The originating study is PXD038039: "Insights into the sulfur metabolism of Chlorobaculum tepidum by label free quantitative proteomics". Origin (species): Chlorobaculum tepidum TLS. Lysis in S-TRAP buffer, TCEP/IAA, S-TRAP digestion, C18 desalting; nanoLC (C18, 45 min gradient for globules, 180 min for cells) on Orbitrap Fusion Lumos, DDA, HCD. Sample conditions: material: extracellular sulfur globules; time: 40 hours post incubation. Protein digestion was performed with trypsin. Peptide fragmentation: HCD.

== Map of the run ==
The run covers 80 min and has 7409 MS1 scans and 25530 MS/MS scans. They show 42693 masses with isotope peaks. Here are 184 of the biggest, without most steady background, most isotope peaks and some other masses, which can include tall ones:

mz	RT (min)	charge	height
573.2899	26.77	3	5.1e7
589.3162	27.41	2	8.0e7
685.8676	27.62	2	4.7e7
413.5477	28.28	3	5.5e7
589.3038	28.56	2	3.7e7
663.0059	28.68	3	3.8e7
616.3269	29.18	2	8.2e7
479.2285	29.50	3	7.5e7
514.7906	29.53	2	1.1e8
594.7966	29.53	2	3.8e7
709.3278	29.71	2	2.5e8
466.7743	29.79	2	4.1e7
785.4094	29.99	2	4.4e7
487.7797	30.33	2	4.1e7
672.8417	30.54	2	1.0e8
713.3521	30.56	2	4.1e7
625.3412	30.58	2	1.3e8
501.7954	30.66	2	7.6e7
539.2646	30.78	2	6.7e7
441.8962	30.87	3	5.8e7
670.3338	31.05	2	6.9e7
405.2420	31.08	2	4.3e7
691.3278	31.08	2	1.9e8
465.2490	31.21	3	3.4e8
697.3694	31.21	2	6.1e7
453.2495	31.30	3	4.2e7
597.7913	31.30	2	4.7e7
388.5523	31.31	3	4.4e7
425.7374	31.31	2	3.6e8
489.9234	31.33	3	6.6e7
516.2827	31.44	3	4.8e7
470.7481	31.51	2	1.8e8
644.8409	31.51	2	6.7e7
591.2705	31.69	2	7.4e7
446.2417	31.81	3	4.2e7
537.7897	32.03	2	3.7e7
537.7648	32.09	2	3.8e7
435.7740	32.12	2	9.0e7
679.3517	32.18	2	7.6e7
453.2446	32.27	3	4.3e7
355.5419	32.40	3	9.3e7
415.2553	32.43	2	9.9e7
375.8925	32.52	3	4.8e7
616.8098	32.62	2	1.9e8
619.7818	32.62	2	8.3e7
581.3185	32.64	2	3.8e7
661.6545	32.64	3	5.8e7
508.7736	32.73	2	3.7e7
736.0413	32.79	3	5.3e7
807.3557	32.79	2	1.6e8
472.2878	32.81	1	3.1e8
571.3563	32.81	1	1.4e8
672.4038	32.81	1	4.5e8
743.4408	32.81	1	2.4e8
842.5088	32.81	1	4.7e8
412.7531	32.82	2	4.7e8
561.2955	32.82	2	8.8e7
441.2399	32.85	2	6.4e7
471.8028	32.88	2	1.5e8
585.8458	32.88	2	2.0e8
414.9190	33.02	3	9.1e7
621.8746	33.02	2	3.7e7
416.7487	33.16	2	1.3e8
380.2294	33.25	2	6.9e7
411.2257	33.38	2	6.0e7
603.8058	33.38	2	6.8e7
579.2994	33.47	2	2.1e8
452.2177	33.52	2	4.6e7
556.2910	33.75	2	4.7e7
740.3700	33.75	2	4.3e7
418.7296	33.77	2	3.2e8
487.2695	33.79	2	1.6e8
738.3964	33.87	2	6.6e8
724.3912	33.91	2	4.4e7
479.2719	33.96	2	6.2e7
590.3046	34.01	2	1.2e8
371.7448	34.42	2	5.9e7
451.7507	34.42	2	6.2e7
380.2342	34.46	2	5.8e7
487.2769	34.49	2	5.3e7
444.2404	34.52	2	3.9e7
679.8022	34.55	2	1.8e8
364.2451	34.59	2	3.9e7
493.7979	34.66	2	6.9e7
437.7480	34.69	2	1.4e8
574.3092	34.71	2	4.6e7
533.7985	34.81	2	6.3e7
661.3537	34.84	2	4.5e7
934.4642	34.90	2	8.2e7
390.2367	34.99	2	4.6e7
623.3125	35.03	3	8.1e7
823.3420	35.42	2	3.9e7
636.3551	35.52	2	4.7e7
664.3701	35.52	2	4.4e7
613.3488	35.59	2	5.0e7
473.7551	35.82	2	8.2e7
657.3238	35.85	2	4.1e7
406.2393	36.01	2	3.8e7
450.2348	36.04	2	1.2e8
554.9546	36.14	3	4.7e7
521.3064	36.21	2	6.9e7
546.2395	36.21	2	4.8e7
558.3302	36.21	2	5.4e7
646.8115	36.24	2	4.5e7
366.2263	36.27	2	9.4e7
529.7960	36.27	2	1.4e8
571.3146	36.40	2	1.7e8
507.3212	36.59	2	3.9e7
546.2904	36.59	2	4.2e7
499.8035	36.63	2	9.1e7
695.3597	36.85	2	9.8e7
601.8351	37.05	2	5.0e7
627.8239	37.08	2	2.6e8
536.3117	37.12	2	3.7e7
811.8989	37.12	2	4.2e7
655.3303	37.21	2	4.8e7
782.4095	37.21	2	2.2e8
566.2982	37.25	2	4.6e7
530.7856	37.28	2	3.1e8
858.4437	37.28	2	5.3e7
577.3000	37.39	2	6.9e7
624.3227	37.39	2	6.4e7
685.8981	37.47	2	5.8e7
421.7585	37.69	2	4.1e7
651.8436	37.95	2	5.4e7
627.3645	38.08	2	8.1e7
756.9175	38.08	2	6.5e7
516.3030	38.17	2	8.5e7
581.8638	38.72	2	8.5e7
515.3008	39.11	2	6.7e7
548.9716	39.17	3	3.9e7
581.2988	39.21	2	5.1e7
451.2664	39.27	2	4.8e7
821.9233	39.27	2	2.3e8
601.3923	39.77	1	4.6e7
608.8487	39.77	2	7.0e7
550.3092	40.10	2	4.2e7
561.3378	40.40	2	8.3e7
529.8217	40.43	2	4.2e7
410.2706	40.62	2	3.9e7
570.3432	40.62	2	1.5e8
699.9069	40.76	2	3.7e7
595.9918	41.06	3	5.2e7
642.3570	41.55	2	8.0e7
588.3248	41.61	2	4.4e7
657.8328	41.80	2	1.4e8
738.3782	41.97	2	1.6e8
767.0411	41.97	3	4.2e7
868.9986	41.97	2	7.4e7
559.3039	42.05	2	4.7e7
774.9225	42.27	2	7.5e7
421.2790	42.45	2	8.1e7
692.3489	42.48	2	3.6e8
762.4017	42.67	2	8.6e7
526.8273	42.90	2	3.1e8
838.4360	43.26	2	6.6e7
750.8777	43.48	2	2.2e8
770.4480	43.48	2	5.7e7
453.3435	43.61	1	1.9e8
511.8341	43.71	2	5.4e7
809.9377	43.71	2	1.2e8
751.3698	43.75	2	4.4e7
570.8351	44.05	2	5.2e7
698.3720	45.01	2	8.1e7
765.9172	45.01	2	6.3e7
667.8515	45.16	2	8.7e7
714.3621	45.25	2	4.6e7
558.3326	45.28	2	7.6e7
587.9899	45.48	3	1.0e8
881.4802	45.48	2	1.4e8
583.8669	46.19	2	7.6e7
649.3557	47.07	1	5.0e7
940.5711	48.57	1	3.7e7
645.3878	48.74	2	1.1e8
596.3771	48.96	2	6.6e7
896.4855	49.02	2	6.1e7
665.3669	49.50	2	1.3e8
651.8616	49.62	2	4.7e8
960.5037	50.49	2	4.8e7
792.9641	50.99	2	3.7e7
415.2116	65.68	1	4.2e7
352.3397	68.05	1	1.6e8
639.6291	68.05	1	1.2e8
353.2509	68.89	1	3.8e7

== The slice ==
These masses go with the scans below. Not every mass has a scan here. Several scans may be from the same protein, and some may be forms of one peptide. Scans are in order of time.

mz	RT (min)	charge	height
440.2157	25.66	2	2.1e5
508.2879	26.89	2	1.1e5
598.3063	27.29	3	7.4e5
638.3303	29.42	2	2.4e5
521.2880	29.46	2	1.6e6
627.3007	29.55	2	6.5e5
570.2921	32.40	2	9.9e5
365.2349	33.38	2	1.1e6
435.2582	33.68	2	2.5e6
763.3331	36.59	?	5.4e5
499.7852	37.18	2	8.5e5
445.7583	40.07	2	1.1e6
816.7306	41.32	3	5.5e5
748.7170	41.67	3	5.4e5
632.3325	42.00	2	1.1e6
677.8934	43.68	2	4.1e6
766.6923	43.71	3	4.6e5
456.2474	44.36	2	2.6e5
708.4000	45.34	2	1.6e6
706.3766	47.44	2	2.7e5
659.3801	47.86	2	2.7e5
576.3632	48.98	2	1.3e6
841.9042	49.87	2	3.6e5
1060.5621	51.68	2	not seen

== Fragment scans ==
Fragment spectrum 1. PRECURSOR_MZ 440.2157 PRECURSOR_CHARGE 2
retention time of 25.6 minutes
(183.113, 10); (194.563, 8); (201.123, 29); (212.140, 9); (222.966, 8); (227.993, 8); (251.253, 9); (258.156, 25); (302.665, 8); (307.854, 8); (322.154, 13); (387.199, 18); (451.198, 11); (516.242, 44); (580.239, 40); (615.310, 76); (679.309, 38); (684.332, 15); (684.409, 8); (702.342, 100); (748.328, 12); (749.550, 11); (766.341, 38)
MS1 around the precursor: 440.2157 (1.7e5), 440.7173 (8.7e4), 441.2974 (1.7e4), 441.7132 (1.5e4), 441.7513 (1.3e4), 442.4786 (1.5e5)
Peak annotations:
| m/z | ion |
|---|---|
| 322.154 | y2 |
| 451.198 | y3 |
| 580.239 | y4 |
| 679.309 | y5 |
| 766.341 | y6 |
| 201.123 | b2 |
| 258.156 | y2-CH4SO |
| 387.199 | y3-CH4SO |
| 516.242 | y4-CH4SO |
| 615.310 | y5-CH4SO |
| 702.342 | y6-CH4SO |
| 748.328 | y6-H2O |
| 183.113 | b2-H2O |
Rank 1: LSVEEM(ox)R
Match probability: 99%
Other contenders: n/a
From: DNA mismatch repair protein MutL (mutL, Q8KAX3)

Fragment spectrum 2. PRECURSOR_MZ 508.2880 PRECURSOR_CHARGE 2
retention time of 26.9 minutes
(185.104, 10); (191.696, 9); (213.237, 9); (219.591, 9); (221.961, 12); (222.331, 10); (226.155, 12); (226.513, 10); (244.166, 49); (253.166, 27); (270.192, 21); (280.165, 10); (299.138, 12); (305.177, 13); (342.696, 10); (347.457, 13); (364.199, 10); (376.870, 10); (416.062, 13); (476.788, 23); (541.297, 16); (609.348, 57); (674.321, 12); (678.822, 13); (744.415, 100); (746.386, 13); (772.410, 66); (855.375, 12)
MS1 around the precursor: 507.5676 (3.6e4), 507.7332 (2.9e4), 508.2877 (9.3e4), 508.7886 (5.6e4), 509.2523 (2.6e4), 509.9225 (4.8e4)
Peak annotations:
| m/z | ion |
|---|---|
| 244.166 | y2 |
| 746.386 | y6 |
| 270.192 | b2 |
| 609.348 | b5 |
| 305.177 | b5 2+ |
| 772.410 | b6 |
| 226.155 | y2-H2O |
| 253.166 | b2-NH3 |
| 744.415 | a6 |
Rank 1: LRPQNYPK
Match probability: 45%
Other contenders: n/a
From: TIGR00282 family metallophosphoesterase (CT0357, Q8KFG9), if the peptide is right

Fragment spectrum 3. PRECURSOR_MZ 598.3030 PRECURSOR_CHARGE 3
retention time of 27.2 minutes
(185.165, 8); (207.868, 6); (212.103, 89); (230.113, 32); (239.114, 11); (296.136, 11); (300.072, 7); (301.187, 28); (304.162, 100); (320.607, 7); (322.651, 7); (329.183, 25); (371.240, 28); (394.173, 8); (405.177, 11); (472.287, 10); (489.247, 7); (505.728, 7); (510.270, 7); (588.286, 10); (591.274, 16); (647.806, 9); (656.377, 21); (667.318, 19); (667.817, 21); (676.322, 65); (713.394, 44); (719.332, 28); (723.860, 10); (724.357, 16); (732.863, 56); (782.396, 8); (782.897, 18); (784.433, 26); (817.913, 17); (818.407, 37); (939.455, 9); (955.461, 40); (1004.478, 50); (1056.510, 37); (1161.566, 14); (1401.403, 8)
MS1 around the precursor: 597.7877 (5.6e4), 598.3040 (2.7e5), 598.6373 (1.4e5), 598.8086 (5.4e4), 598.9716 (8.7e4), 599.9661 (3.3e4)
Peak annotations:
| m/z | ion |
|---|---|
| 304.162 | y2 |
| 591.274 | y5 |
| 296.136 | y5 2+ |
| 719.332 | y6 |
| 818.407 | y7 |
| 955.461 | y8 |
| 1056.510 | y9 |
| 647.806 | y11 2+ |
| 676.322 | y12 2+ |
| 732.863 | y13 2+ |
| 782.396 | y14 2+ |
| 817.913 | y15 2+ |
| 230.113 | b3 |
| 329.183 | b4 |
| 588.286 | y10-H2O 2+ |
| 667.318 | y12-H2O 2+ |
| 723.860 | y13-H2O 2+ |
| 724.357 | y13-NH3 2+ |
| 212.103 | b3-H2O |
| 301.187 | a4 |
| 239.114 | int(TH) |
| 667.817 | y12-H2O 2+ isotope |
Rank 1: ASAVIGTHTHVQTADER
Match probability: 99%
Other contenders: n/a
From: TIGR00282 family metallophosphoesterase (CT0357, Q8KFG9)

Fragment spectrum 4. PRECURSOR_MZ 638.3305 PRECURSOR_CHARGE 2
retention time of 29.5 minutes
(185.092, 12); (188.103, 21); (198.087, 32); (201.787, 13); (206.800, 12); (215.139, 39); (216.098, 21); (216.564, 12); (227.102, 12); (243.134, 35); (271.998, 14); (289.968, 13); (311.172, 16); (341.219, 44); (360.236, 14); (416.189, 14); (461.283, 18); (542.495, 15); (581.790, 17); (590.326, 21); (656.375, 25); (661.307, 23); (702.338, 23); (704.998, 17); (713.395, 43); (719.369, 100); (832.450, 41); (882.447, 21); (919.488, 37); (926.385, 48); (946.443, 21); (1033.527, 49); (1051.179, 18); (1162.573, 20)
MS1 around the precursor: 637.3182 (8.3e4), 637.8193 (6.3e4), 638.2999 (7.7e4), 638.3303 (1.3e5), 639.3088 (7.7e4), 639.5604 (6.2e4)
Peak annotations: none
Rank 1: unidentified

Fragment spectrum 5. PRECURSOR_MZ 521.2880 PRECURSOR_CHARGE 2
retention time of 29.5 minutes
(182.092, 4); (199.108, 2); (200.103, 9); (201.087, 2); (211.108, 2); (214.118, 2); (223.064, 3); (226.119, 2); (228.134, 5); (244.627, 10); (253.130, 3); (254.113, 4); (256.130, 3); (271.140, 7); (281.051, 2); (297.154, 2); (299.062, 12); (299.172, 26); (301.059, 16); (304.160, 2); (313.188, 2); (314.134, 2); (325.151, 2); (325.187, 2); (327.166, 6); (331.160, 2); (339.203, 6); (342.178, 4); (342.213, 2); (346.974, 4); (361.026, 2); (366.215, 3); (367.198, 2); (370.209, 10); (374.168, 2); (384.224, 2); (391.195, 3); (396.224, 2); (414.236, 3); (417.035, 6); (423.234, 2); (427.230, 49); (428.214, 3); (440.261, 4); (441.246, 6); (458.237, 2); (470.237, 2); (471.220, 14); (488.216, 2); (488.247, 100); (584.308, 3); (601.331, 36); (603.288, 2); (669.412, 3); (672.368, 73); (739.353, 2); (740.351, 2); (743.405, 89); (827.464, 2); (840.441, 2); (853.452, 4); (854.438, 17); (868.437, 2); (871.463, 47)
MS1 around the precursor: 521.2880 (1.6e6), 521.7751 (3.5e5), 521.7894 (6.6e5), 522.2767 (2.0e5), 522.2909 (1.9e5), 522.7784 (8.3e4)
Peak annotations:
| m/z | ion |
|---|---|
| 304.160 | y2 |
| 391.195 | y3 |
| 488.247 | y4 |
| 601.331 | y5 |
| 672.368 | y6 |
| 743.405 | y7 |
| 871.463 | y8 |
| 299.172 | b3 |
| 370.209 | b4 |
| 441.246 | b5 |
| 374.168 | y3-NH3 |
| 470.237 | y4-H2O |
| 471.220 | y4-NH3 |
| 584.308 | y5-NH3 |
| 853.452 | y8-H2O |
| 854.438 | y8-NH3 |
| 427.230 | y8-H2O 2+ |
| 423.234 | b5-H2O |
| 342.213 | a4 |
| 200.103 | int(QA) |
| 228.134 | int(VQ) |
| 271.140 | int(QAA) |
| 314.134 | int(PSE) |
| 384.224 | int(QAAL) |
Rank 1: AVQAALPSER
Match probability: 99%
Other contenders: n/a
From: Glutamate racemase (murI, Q8KFN8)

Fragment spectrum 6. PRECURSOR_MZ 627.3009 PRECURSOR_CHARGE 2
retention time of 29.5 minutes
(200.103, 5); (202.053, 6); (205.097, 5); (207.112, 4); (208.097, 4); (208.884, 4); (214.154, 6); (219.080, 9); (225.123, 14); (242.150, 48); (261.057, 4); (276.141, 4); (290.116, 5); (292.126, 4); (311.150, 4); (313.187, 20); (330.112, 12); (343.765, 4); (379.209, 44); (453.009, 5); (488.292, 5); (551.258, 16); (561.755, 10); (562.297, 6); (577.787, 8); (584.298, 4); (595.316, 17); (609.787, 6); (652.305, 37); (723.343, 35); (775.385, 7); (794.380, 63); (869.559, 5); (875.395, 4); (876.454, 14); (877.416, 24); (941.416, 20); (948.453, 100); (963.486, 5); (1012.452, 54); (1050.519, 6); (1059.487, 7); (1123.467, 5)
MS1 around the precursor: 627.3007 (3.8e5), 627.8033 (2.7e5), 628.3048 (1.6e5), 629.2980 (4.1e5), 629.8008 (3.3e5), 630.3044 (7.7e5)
Peak annotations:
| m/z | ion |
|---|---|
| 379.209 | y3 |
| 551.258 | y5 |
| 652.305 | y6 |
| 723.343 | y7 |
| 794.380 | y8 |
| 941.416 | y9 |
| 1012.452 | y10 |
| 242.150 | b2 |
| 313.187 | b3 |
| 875.395 | b9 |
| 877.416 | y9-CH4SO |
| 948.453 | y10-CH4SO |
| 561.755 | y11-H2O 2+ |
| 225.123 | b2-NH3 |
| 214.154 | a2 |
| 200.103 | int(QA) |
| 205.097 | int(GF) |
| 219.080 | int(AM(ox)) |
| 290.116 | int(AM(ox)A) |
Rank 1: LQAM(ox)AATGDGFR
Match probability: 99%
Other contenders: n/a
From: ATP-dependent DNA helicase RecG (recG, Q8KC51)

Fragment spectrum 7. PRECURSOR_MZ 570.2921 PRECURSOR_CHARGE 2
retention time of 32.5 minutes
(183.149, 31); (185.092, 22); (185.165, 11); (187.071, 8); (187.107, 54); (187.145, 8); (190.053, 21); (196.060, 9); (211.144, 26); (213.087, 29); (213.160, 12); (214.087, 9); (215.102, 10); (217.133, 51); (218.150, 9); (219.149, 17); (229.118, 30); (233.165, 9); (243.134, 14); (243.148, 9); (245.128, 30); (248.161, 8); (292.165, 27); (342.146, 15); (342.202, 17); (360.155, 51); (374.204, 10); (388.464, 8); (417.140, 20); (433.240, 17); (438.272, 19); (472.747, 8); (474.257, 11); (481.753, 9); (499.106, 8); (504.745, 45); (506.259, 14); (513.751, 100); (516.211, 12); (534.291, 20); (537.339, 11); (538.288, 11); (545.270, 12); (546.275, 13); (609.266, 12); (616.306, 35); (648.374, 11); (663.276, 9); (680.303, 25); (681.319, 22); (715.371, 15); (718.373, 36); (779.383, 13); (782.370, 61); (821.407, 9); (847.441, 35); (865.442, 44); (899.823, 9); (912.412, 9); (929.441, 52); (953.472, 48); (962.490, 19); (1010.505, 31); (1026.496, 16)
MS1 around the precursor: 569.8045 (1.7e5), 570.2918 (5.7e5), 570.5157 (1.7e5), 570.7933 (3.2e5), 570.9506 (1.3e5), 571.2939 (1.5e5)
Peak annotations:
| m/z | ion |
|---|---|
| 433.240 | y4 |
| 534.291 | y5 |
| 681.319 | y6 |
| 782.370 | y7 |
| 929.441 | y8 |
| 1026.496 | y9 |
| 513.751 | y9 2+ |
| 211.144 | b2 |
| 718.373 | y7-CH4SO |
| 865.442 | y8-CH4SO |
| 912.412 | y8-NH3 |
| 962.490 | y9-CH4SO |
| 481.753 | y9-CH4SO 2+ |
| 504.745 | y9-H2O 2+ |
| 183.149 | a2 |
Rank 1: LPFTM(ox)TSAQK
Match probability: 99%
Other contenders: n/a
From: ATP-dependent DNA helicase RecG (recG, Q8KC51)

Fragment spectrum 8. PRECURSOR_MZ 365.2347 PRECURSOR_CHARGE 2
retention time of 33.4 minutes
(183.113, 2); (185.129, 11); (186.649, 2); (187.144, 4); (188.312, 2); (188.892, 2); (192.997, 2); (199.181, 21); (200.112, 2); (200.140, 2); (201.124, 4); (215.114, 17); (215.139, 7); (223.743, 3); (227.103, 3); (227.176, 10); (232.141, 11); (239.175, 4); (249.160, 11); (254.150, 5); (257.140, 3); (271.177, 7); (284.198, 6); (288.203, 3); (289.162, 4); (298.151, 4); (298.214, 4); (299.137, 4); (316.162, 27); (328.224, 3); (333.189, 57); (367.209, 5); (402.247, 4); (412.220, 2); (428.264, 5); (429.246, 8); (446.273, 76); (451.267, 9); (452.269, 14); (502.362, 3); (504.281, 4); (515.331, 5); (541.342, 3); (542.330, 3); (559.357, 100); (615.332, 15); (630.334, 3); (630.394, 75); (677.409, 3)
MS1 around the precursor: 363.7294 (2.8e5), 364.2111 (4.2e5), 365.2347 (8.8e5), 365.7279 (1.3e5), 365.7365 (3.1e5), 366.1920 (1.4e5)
Peak annotations:
| m/z | ion |
|---|---|
| 232.141 | y2 |
| 333.189 | y3 |
| 446.273 | y4 |
| 559.357 | y5 |
| 630.394 | y6 |
| 284.198 | b3 |
| 215.114 | y2-NH3 |
| 316.162 | y3-NH3 |
| 428.264 | y4-H2O |
| 429.246 | y4-NH3 |
| 541.342 | y5-H2O |
| 542.330 | y5-NH3 |
| 271.177 | y5-H2O 2+ |
| 185.129 | int(AL) |
| 187.144 | int(LT-CO) |
| 199.181 | int(LL-CO) |
| 215.139 | int(LT) |
| 227.176 | int(LL) |
| 298.214 | int(ALL) |
| 328.224 | int(LLT) |
Rank 1: VALLTGR
Match probability: 99%
Other contenders: n/a
From: ATP-dependent DNA helicase RecG (recG, Q8KC51)

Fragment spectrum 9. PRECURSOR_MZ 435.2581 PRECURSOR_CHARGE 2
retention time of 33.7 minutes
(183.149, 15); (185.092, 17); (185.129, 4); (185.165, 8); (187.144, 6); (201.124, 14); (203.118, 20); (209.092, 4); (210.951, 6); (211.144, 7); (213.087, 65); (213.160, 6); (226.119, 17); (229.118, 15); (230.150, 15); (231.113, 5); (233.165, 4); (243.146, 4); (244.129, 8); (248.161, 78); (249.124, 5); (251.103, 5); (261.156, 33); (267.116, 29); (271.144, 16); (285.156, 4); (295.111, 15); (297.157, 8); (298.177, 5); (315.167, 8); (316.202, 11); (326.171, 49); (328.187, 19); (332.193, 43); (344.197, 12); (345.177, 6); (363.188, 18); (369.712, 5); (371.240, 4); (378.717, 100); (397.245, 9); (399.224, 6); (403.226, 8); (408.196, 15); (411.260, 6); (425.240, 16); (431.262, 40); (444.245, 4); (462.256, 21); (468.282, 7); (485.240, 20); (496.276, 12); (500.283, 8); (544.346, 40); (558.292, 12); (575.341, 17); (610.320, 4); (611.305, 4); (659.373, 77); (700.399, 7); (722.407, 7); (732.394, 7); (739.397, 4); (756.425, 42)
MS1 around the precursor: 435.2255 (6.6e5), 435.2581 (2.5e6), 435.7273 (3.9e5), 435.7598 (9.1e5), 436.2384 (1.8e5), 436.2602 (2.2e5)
Peak annotations:
| m/z | ion |
|---|---|
| 261.156 | y2 |
| 332.193 | y3 |
| 431.262 | y4 |
| 544.346 | y5 |
| 659.373 | y6 |
| 756.425 | y7 |
| 378.717 | y7 2+ |
| 211.144 | b2 |
| 326.171 | b3 |
| 243.146 | y2-H2O |
| 244.129 | y2-NH3 |
| 315.167 | y3-NH3 |
| 739.397 | y7-NH3 |
| 369.712 | y7-H2O 2+ |
| 183.149 | a2 |
| 298.177 | a3 |
| 185.092 | int(PD-CO) |
| 185.165 | int(IV-CO) |
| 201.124 | int(DI-CO) |
| 213.087 | int(PD) |
| 213.160 | int(IV) |
| 229.118 | int(DI) |
| 285.156 | int(VAN) |
| 328.187 | int(DIV) |
| 399.224 | int(DIVA) |
| 425.240 | int(PDIV) |
| 496.276 | int(PDIVA) |
| 610.320 | int(PDIVAN) |
Rank 1: LPDIVANK
Match probability: 99%
Other contenders: n/a
From: DNA mismatch repair protein MutL (mutL, Q8KAX3)
Likely co-fragmented peptide: M(ox)FLVDTK, 2+, precursor 435.23. Ions: y2 248.161, b2 295.111, y3 363.188, b3 408.196, y4 462.256, y5 575.341, y6 722.407

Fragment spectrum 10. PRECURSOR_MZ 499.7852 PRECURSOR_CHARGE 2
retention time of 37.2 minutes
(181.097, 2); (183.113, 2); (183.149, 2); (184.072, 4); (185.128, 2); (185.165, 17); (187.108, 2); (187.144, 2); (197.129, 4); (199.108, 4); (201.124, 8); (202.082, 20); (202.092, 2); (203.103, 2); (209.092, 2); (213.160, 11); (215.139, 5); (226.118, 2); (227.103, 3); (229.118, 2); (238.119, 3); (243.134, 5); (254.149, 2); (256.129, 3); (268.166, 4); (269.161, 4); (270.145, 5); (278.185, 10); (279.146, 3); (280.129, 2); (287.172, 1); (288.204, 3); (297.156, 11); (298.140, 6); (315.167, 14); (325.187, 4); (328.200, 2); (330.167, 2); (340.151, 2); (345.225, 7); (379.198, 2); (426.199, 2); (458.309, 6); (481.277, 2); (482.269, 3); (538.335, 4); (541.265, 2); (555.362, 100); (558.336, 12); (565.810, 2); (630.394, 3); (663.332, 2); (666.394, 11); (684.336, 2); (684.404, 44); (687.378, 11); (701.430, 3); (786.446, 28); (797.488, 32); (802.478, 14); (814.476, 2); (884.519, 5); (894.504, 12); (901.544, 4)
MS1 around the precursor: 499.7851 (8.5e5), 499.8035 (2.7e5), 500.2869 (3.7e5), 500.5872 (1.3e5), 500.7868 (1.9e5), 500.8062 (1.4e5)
Peak annotations:
| m/z | ion |
|---|---|
| 288.204 | y2 |
| 345.225 | y3 |
| 458.309 | y4 |
| 555.362 | y5 |
| 278.185 | y5 2+ |
| 684.404 | y6 |
| 797.488 | y7 |
| 884.519 | y8 |
| 202.082 | b2 |
| 315.167 | b3 |
| 541.265 | b5 |
| 328.200 | y3-NH3 |
| 538.335 | y5-NH3 |
| 666.394 | y6-H2O |
| 184.072 | b2-H2O |
| 297.156 | b3-H2O |
| 298.140 | b3-NH3 |
| 426.199 | b4-H2O |
| 287.172 | a3 |
| 183.113 | int(SL-H2O) |
| 199.108 | int(EP-CO) |
| 201.124 | int(SL) |
| 209.092 | int(EP-H2O) |
| 215.139 | int(LE-CO) |
| 227.103 | int(EP) |
| 243.134 | int(LE) |
| 268.166 | int(PLG) |
| 330.167 | int(SLE) |
Rank 1: NSLEPLGIR
Match probability: 99%
Other contenders: n/a
From: ATP-dependent DNA helicase RecG (recG, Q8KC51)

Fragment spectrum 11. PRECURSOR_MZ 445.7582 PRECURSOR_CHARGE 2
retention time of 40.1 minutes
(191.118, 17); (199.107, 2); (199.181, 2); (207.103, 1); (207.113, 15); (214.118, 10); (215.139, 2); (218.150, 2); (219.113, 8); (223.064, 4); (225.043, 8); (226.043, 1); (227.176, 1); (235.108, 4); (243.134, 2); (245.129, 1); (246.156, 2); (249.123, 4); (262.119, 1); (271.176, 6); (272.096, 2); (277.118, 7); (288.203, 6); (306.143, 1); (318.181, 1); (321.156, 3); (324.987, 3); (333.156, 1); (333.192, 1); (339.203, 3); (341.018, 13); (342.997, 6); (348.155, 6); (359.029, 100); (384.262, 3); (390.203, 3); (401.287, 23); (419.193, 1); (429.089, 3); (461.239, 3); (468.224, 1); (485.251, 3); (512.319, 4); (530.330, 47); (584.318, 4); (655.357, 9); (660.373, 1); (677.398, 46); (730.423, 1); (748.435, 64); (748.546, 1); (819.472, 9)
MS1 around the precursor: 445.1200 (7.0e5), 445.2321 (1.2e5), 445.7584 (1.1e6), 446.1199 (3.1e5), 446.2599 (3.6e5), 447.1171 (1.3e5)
Peak annotations:
| m/z | ion |
|---|---|
| 288.203 | y2 |
| 401.287 | y3 |
| 530.330 | y4 |
| 677.398 | y5 |
| 339.203 | y5 2+ |
| 748.435 | y6 |
| 819.472 | y7 |
| 214.118 | b3 |
| 271.176 | y2-NH3 |
| 384.262 | y3-NH3 |
| 512.319 | y4-H2O |
| 660.373 | y5-NH3 |
| 730.423 | y6-H2O |
| 191.118 | int(AF-CO) |
| 199.181 | int(LI-CO) |
| 215.139 | int(EL-CO) |
| 219.113 | int(AF) |
| 227.176 | int(LI) |
| 243.134 | int(EL) |
| 249.123 | int(FE-CO) |
| 277.118 | int(FE) |
| 348.155 | int(AFE) |
| 390.203 | int(FEL) |
| 419.193 | int(AAFE) |
| 461.239 | int(AFEL) |
Rank 1: AAAFELIR
Match probability: 99%
Other contenders: n/a
From: ATP-dependent DNA helicase RecG (recG, Q8KC51)
Likely co-fragmented peptide: SFAVFYR, 2+, precursor 445.23. Ions: b2 235.108, b3 306.143, y3 485.251, y4 584.318, y5 655.357

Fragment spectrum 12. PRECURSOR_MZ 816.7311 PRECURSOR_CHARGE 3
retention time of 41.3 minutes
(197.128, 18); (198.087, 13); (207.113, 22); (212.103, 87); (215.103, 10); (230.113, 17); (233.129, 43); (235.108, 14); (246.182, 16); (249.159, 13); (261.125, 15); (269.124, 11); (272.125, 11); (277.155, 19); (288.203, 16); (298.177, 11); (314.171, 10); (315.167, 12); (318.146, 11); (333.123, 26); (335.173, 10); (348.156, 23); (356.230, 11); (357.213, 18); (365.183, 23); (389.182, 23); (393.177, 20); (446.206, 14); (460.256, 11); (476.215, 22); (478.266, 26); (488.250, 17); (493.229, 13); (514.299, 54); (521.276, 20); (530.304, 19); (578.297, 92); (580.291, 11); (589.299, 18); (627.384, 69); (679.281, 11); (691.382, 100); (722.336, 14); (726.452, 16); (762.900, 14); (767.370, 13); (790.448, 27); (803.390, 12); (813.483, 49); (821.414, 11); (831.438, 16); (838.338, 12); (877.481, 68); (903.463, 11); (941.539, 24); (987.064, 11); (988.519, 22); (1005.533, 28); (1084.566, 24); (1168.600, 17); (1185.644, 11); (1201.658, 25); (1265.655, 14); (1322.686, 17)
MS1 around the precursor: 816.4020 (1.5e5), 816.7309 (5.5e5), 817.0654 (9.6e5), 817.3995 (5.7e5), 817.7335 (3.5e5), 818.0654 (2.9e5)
Peak annotations:
| m/z | ion |
|---|---|
| 246.182 | y2 |
| 521.276 | y4 |
| 578.297 | y5 |
| 691.382 | y6 |
| 790.448 | y7 |
| 877.481 | y8 |
| 1005.533 | y9 |
| 1168.600 | y10 |
| 1265.655 | y11 |
| 1322.686 | y12 |
| 230.113 | b3 |
| 393.177 | b4 |
| 722.336 | b7 |
| 356.230 | y3-H2O |
| 357.213 | y3-NH3 |
| 514.299 | y5-CH4SO |
| 627.384 | y6-CH4SO |
| 726.452 | y7-CH4SO |
| 813.483 | y8-CH4SO |
| 941.539 | y9-CH4SO |
| 988.519 | y9-NH3 |
| 1201.658 | y11-CH4SO |
| 212.103 | b3-H2O |
| 488.250 | b5-H2O |
| 589.299 | b6-H2O |
| 803.390 | b8-H2O |
| 365.183 | a4 |
| 207.113 | int(AY-CO) |
| 215.103 | int(DV) |
| 233.129 | int(PY-CO) |
| 235.108 | int(AY) |
| 249.159 | int(YL-CO) |
| 261.125 | int(PY) |
| 272.125 | int(DVG) |
| 277.155 | int(YL) |
| 315.167 | int(QSV) |
| 318.146 | int(GPY) |
| 333.123 | int(GM(ox)Q) |
| 389.182 | int(PYQ) |
| 446.206 | int(GPYQ) |
| 476.215 | int(PYQS) |
| 493.229 | int(YLTD) |
Rank 1: GTAYLTDVGM(ox)TGPYQSVIGM(ox)QVK
Match probability: 99%
Other contenders: n/a
From: TIGR00282 family metallophosphoesterase (CT0357, Q8KFG9)

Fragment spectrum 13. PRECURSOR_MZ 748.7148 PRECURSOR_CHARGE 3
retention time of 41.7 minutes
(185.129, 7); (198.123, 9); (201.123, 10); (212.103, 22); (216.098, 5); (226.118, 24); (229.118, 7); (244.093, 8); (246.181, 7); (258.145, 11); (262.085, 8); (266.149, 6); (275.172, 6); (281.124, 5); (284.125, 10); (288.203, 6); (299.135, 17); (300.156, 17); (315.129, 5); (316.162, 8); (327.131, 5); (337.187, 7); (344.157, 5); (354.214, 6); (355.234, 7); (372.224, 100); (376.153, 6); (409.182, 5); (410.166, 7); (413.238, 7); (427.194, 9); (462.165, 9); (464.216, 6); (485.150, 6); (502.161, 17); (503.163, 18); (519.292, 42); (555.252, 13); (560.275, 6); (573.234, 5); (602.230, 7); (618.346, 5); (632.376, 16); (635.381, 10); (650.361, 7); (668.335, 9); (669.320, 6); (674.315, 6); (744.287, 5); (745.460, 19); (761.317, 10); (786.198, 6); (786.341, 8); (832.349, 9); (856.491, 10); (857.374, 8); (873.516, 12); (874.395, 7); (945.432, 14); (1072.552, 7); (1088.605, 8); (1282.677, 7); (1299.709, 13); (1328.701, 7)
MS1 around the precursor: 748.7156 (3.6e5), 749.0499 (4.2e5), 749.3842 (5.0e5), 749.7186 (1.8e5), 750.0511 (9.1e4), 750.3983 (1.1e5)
Peak annotations:
| m/z | ion |
|---|---|
| 275.172 | y2 |
| 372.224 | y3 |
| 519.292 | y4 |
| 632.376 | y5 |
| 745.460 | y6 |
| 873.516 | y7 |
| 1088.605 | y9 |
| 1299.709 | y11 |
| 650.361 | y11 2+ |
| 185.129 | b2 |
| 300.156 | b3 |
| 413.238 | b4 |
| 560.275 | b5 |
| 674.315 | b6 |
| 874.395 | b8 |
| 945.432 | b9 |
| 258.145 | y2-NH3 |
| 354.214 | y3-H2O |
| 856.491 | y7-NH3 |
| 1282.677 | y11-NH3 |
| 786.341 | b7-NH3 |
| 857.374 | b8-NH3 |
| 198.123 | int(PQ-CO) |
| 201.123 | int(ID-CO) |
| 212.103 | int(PN) |
| 216.098 | int(SQ) |
| 226.118 | int(PQ) |
| 229.118 | int(ID) |
| 244.093 | int(NE) |
| 262.085 | int(M(ox)N) |
| 281.124 | int(PNS-H2O) |
| 299.135 | int(PNS) |
| 315.129 | int(NEA) |
| 344.157 | int(SQQ) |
| 355.234 | int(QLL) |
| 376.153 | int(DIM(ox)) |
| 427.194 | int(PNSQ) |
| 462.165 | int(M(ox)NEA) |
| 555.252 | int(PNSQQ) |
| 668.335 | int(PNSQQL) |
Rank 1: AIDIM(ox)NEAAPNSQQLLFPQK
Match probability: 99%
Other contenders: n/a
From: DNA mismatch repair protein MutL (mutL, Q8KAX3)

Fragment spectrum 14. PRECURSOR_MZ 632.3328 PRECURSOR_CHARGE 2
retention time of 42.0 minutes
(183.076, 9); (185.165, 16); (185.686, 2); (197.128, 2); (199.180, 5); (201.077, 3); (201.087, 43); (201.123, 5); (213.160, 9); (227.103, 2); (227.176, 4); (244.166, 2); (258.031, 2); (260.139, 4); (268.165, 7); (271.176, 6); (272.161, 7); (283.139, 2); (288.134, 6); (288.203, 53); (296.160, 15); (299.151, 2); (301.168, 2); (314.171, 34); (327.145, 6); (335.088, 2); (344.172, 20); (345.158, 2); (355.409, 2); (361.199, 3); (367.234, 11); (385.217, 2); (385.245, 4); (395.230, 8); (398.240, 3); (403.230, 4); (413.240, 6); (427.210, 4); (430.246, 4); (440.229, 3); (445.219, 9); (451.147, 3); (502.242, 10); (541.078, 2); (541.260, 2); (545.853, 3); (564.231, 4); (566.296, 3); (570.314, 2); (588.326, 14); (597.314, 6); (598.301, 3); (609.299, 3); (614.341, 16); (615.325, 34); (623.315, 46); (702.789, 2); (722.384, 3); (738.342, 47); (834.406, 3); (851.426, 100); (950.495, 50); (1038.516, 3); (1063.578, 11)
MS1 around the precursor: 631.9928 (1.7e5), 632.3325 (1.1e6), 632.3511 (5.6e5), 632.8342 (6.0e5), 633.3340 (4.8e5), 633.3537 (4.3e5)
Peak annotations:
| m/z | ion |
|---|---|
| 288.203 | y2 |
| 403.230 | y3 |
| 566.296 | y4 |
| 623.315 | y5 |
| 738.342 | y6 |
| 851.426 | y7 |
| 950.495 | y8 |
| 1063.578 | y9 |
| 201.087 | b2 |
| 314.171 | b3 |
| 413.240 | b4 |
| 271.176 | y2-NH3 |
| 385.217 | y3-H2O |
| 834.406 | y7-NH3 |
| 183.076 | b2-H2O |
| 296.160 | b3-H2O |
| 395.230 | b4-H2O |
| 385.245 | a4 |
| 185.165 | int(LV-CO) |
| 213.160 | int(LV) |
| 451.147 | int(DGYD) |
Rank 1: EALVLDGYDLR
Match probability: 99%
Other contenders: n/a
From: Ribosomal RNA small subunit methyltransferase E (CT2005, Q8KAZ3)

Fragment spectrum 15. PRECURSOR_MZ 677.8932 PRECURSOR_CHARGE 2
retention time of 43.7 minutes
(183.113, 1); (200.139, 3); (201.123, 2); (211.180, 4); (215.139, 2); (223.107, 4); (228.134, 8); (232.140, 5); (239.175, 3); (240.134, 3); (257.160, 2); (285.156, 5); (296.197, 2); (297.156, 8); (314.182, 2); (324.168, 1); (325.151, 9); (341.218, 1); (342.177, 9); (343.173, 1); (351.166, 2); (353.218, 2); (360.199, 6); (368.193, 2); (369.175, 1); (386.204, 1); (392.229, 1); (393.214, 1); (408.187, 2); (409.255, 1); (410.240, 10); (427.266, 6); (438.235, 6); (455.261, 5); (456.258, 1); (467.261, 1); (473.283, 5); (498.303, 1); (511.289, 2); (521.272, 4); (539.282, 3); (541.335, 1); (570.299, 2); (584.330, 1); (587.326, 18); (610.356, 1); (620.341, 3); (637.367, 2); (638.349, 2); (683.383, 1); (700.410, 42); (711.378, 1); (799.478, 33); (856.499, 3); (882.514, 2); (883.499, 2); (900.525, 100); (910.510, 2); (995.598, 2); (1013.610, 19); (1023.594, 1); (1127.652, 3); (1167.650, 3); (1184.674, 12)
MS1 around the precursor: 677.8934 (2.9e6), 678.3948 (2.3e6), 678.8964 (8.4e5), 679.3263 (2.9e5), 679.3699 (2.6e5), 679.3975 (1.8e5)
Peak annotations:
| m/z | ion |
|---|---|
| 232.140 | y2 |
| 360.199 | y3 |
| 473.283 | y4 |
| 587.326 | y5 |
| 700.410 | y6 |
| 799.478 | y7 |
| 900.525 | y8 |
| 1013.610 | y9 |
| 1127.652 | y10 |
| 1184.674 | y11 |
| 228.134 | b3 |
| 342.177 | b4 |
| 455.261 | b5 |
| 343.173 | y3-NH3 |
| 456.258 | y4-NH3 |
| 570.299 | y5-NH3 |
| 683.383 | y6-NH3 |
| 883.499 | y8-NH3 |
| 498.303 | y9-H2O 2+ |
| 1167.650 | y11-NH3 |
| 584.330 | y11-NH3 2+ |
| 324.168 | b4-H2O |
| 325.151 | b4-NH3 |
| 438.235 | b5-NH3 |
| 539.282 | b6-NH3 |
| 637.367 | b7-H2O |
| 638.349 | b7-NH3 |
| 200.139 | a3 |
| 314.182 | a4 |
| 427.266 | a5 |
| 183.113 | int(TV-H2O) |
| 201.123 | int(TV) |
| 215.139 | int(IT) |
| 285.156 | int(LGN) |
| 341.218 | int(LNL) |
| 386.204 | int(GNIT) |
Rank 1: GLGNITVLNLQGR
Match probability: 99%
Other contenders: n/a
From: TIGR00282 family metallophosphoesterase (CT0357, Q8KFG9)

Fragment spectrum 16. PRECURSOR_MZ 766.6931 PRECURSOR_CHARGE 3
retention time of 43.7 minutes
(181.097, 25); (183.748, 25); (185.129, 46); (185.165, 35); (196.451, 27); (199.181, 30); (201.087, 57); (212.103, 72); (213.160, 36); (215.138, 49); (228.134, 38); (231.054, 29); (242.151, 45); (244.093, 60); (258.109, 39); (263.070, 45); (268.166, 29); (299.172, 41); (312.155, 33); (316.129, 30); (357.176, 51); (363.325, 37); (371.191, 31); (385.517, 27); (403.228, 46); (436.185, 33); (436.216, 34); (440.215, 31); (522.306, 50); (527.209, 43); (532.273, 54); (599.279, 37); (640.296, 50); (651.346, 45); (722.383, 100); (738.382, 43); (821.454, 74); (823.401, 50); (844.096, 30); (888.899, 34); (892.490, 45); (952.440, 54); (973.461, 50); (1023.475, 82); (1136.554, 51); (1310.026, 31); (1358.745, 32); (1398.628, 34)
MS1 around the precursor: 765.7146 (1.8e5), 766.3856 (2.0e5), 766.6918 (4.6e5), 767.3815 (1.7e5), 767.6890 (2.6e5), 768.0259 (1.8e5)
Peak annotations:
| m/z | ion |
|---|---|
| 403.228 | y4 |
| 532.273 | y5 |
| 823.401 | y7 |
| 952.440 | y8 |
| 1023.475 | y9 |
| 1136.554 | y10 |
| 1398.628 | y12 |
| 244.093 | b3 |
| 527.209 | b6-H2O |
| 640.296 | b7-H2O |
| 258.109 | int(GAE) |
| 357.176 | int(LQD) |
Rank 1: DGAEATILQDM(ox)IAEYQENAAK selected as M+1
Match probability: 90%
Other contenders: n/a
From: DNA mismatch repair protein MutL (mutL, Q8KAX3)

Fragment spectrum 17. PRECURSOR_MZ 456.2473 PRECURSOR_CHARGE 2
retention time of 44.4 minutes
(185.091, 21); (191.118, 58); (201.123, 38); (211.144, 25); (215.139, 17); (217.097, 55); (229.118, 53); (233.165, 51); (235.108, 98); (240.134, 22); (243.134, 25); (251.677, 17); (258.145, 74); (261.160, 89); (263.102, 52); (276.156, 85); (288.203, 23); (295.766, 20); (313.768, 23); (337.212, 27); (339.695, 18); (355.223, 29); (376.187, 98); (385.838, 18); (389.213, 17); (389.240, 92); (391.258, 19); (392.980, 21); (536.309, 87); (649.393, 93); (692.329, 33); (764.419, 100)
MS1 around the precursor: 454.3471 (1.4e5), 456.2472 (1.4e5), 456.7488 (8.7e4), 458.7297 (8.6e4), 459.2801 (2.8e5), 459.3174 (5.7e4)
Peak annotations:
| m/z | ion |
|---|---|
| 276.156 | y2 |
| 389.240 | y3 |
| 536.309 | y4 |
| 649.393 | y5 |
| 764.419 | y6 |
| 263.102 | b2 |
| 376.187 | b3 |
| 258.145 | y2-H2O |
| 235.108 | a2 |
| 201.123 | int(DL-CO) |
| 215.139 | int(LE-CO) |
| 229.118 | int(DL) |
| 233.165 | int(LF-CO) |
| 243.134 | int(LE) |
| 261.160 | int(LF) |
Rank 1: FDLFLEK
Match probability: 99%
Other contenders: n/a
From: Ribosomal RNA small subunit methyltransferase E (CT2005, Q8KAZ3)

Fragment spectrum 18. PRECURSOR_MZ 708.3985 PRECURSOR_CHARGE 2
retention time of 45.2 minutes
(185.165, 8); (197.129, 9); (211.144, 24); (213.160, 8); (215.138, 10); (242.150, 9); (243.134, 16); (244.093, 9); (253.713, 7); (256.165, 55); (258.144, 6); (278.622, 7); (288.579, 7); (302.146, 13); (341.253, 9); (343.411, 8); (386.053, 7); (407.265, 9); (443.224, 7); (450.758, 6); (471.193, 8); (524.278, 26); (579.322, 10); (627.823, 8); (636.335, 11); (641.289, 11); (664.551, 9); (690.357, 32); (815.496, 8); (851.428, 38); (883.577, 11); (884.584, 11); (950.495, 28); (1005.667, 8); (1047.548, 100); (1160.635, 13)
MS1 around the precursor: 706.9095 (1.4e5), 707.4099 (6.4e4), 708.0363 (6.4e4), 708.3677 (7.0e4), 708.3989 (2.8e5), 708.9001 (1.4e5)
Peak annotations:
| m/z | ion |
|---|---|
| 407.265 | y3 |
| 636.335 | y5 |
| 851.428 | y8 |
| 950.495 | y9 |
| 1047.548 | y10 |
| 524.278 | y10 2+ |
| 1160.635 | y11 |
| 256.165 | b3 |
| 185.165 | int(VL-CO) |
| 197.129 | int(PV) |
| 211.144 | int(LP) |
| 213.160 | int(VL) |
Rank 1: VGVLPVGSANDFLK
Match probability: 90%
Other contenders: n/a
From: BmrU protein (bmrU, Q8KC59)

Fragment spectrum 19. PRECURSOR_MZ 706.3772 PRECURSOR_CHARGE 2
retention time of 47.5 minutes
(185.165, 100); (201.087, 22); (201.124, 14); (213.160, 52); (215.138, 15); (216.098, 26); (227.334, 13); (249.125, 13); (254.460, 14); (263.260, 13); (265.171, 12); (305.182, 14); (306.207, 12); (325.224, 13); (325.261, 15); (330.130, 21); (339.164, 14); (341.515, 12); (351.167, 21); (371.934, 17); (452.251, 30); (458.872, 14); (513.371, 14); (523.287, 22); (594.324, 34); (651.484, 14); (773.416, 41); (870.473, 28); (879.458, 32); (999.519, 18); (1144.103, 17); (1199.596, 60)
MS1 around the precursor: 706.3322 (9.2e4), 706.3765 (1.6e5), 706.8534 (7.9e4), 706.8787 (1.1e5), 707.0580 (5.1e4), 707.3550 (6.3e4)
Peak annotations:
| m/z | ion |
|---|---|
| 305.182 | y3 |
| 452.251 | y4 |
| 523.287 | y5 |
| 594.324 | y6 |
| 870.473 | y8 |
| 999.519 | y9 |
| 1199.596 | y11 |
| 213.160 | b2 |
| 185.165 | a2 |
| 201.087 | int(AE) |
| 249.125 | int(FT) |
| 330.130 | int(AEE) |
Rank 1: LVAEEYLAAFTGK
Match probability: 99%
Other contenders: n/a
From: Glutamate racemase (murI, Q8KFN8)

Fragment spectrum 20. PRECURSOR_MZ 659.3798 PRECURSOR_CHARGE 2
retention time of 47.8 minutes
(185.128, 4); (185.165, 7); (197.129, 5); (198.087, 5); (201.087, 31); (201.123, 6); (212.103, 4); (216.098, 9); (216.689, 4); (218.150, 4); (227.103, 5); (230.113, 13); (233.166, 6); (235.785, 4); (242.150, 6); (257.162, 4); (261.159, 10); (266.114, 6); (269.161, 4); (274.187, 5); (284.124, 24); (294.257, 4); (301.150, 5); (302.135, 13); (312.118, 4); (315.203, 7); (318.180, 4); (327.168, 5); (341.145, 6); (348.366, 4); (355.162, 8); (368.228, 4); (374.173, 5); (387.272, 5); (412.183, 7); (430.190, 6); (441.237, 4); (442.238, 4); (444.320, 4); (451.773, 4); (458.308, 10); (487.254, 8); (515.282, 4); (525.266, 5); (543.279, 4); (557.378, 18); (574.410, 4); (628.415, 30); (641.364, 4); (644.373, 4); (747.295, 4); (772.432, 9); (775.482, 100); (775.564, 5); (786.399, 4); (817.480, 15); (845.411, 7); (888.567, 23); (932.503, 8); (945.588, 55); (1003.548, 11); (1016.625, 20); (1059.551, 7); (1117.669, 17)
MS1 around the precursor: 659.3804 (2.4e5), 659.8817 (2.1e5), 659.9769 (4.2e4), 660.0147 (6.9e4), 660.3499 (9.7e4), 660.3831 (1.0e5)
Peak annotations:
| m/z | ion |
|---|---|
| 274.187 | y2 |
| 387.272 | y3 |
| 458.308 | y4 |
| 557.378 | y5 |
| 628.415 | y6 |
| 775.482 | y7 |
| 888.567 | y8 |
| 945.588 | y9 |
| 1016.625 | y10 |
| 1117.669 | y11 |
| 201.087 | b2 |
| 302.135 | b3 |
| 430.190 | b5 |
| 543.279 | b6 |
| 257.162 | y2-NH3 |
| 284.124 | b3-H2O |
| 355.162 | b4-H2O |
| 412.183 | b5-H2O |
| 525.266 | b6-H2O |
| 515.282 | a6 |
| 185.128 | int(AL) |
| 212.103 | int(TAG-H2O) |
| 230.113 | int(TAG) |
| 233.166 | int(IF-CO) |
| 242.150 | int(AGI) |
| 261.159 | int(IF) |
| 318.180 | int(GIF) |
Rank 1: AETAGIFAVALVR
Match probability: 99%
Other contenders: n/a
From: Ribosomal RNA small subunit methyltransferase E (CT2005, Q8KAZ3)
Likely co-fragmented peptide: GASVADPFELLAK, 2+, precursor 659.36. Ions: b3 216.098, y2 218.150, y4 444.320, y7 817.480, y8 932.503, y9 1003.548

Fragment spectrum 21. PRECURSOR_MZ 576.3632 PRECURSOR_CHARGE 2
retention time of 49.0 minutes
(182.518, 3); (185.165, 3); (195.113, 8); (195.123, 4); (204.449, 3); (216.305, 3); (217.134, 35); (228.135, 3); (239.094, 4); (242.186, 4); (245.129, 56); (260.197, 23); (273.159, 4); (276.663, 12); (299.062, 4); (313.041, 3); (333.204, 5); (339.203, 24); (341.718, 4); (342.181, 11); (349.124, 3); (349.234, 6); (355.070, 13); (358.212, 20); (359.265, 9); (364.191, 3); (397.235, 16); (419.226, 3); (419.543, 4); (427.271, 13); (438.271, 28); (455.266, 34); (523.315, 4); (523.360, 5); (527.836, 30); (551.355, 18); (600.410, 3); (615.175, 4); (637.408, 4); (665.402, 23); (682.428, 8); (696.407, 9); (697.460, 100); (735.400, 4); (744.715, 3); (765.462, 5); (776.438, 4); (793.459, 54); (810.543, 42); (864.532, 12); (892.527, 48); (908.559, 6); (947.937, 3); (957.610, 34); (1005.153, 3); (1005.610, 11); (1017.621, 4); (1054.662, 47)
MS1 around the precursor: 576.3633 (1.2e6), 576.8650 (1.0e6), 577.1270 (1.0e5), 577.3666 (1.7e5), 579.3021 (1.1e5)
Peak annotations:
| m/z | ion |
|---|---|
| 260.197 | y2 |
| 359.265 | y3 |
| 600.410 | y5 |
| 697.460 | y6 |
| 349.234 | y6 2+ |
| 810.543 | y7 |
| 957.610 | y8 |
| 1054.662 | y9 |
| 527.836 | y9 2+ |
| 195.113 | b2 |
| 342.181 | b3 |
| 455.266 | b4 |
| 665.402 | b6 |
| 793.459 | b7 |
| 892.527 | b8 |
| 1005.610 | b9 |
| 242.186 | y2-H2O |
| 776.438 | b7-NH3 |
| 427.271 | a4 |
| 637.408 | a6 |
| 765.462 | a7 |
| 864.532 | a8 |
| 217.134 | int(PF-CO) |
| 228.135 | int(QV) |
| 245.129 | int(PF) |
| 339.203 | int(PLQ) |
| 358.212 | int(PFL) |
| 438.271 | int(PLQV) |
| 551.355 | int(PLQVI) |
| 696.407 | int(PFLPLQ) |
Rank 1: PPFLPLQVIK
Match probability: 99%
Other contenders: n/a
From: ATP-dependent DNA helicase RecG (recG, Q8KC51)

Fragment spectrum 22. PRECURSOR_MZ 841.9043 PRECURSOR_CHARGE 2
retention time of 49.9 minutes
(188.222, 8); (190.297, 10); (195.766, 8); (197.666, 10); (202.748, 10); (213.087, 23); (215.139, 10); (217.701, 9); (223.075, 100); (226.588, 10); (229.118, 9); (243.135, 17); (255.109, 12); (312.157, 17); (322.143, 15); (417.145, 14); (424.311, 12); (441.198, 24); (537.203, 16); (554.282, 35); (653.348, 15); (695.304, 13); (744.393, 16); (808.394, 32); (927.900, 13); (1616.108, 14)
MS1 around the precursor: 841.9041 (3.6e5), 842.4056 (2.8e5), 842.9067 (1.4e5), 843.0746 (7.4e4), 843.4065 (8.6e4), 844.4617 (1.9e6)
Peak annotations:
| m/z | ion |
|---|---|
| 223.075 | y2 |
| 322.143 | y3 |
| 695.304 | b6 |
| 808.394 | b7 |
| 744.393 | b7-CH4SO |
| 312.157 | int(PDV) |
| 441.198 | int(PDVE) |
| 554.282 | int(PDVEL) |
| 653.348 | int(PDVELV) |
Rank 1: LFM(ox)GTELPDVELVGM(ox)
Match probability: 90%
Other contenders: n/a
From: Glutamate racemase (murI, Q8KFN8)

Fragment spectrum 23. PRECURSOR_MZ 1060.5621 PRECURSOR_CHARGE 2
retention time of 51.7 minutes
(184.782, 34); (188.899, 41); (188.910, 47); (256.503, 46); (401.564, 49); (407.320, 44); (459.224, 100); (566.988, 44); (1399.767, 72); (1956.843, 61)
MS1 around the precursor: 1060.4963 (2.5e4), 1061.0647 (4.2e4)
Peak annotations:
| m/z | ion |
|---|---|
| 1399.767 | y12 |
| 459.224 | b4 |
Rank 1: (pyro)-QAYIVYPLVEESEKIDLK
Match probability: 60%
Other contenders: n/a
From: ATP-dependent DNA helicase RecG (recG, Q8KC51), if the peptide is right

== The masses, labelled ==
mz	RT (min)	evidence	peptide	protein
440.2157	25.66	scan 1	LSVEEM(ox)R	mutL
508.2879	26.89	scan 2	LRPQNYPK (only a guess)	TIGR00282 family metallophosphoesterase (Q8KFG9), if the peptide is right
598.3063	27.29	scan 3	ASAVIGTHTHVQTADER	TIGR00282 family metallophosphoesterase (Q8KFG9)
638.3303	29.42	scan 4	no label	-
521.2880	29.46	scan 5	AVQAALPSER	murI
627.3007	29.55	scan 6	LQAM(ox)AATGDGFR	recG
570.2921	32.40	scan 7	LPFTM(ox)TSAQK	recG
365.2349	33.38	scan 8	VALLTGR	recG
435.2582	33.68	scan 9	LPDIVANK	mutL
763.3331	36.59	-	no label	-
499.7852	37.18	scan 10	NSLEPLGIR	recG
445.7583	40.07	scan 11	AAAFELIR	recG
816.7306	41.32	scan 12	GTAYLTDVGM(ox)TGPYQSVIGM(ox)QVK	TIGR00282 family metallophosphoesterase (Q8KFG9)
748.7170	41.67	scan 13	AIDIM(ox)NEAAPNSQQLLFPQK	mutL
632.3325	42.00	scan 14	EALVLDGYDLR	Ribosomal RNA small subunit methyltransferase E (Q8KAZ3)
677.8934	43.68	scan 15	GLGNITVLNLQGR	TIGR00282 family metallophosphoesterase (Q8KFG9)
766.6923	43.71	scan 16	DGAEATILQDM(ox)IAEYQENAAK selected as M+1	mutL
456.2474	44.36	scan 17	FDLFLEK	Ribosomal RNA small subunit methyltransferase E (Q8KAZ3)
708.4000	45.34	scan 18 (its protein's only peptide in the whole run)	VGVLPVGSANDFLK	bmrU (rests on one peptide)
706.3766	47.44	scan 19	LVAEEYLAAFTGK	murI
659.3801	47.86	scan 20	AETAGIFAVALVR	Ribosomal RNA small subunit methyltransferase E (Q8KAZ3)
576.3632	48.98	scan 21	PPFLPLQVIK	recG
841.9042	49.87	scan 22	LFM(ox)GTELPDVELVGM(ox)	murI
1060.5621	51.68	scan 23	(pyro)-QAYIVYPLVEESEKIDLK (uncertain)	recG, if the peptide is right

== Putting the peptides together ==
- Scans 1, 9, 13 and 16: 4 peptides of DNA mismatch repair protein MutL (mutL, Q8KAX3). These scans cover residues 7-14, 473-492, 536-556 and 581-587 of its 624 residues.
- Scans 3, 12 and 15: 3 peptides of TIGR00282 family metallophosphoesterase (CT0357, Q8KFG9). These scans cover residues 113-125, 175-191 and 196-218 of its 273 residues. Scan 2 may belong here too.
- Scans 5, 19 and 22: 3 peptides of Glutamate racemase (murI, Q8KFN8). These scans cover residues 27-36, 170-182 and 258-272 of its 272 residues.
- Scans 6, 7, 8, 10, 11 and 21: 6 peptides of ATP-dependent DNA helicase RecG (recG, Q8KC51). These scans cover residues 2-11, 272-281, 346-361, 612-623 and 666-673 of its 704 residues. Scan 23 may belong here too.
- Scans 14, 17 and 20: 3 peptides of Ribosomal RNA small subunit methyltransferase E (CT2005, Q8KAZ3). These scans cover residues 92-98, 158-168 and 223-235 of its 248 residues.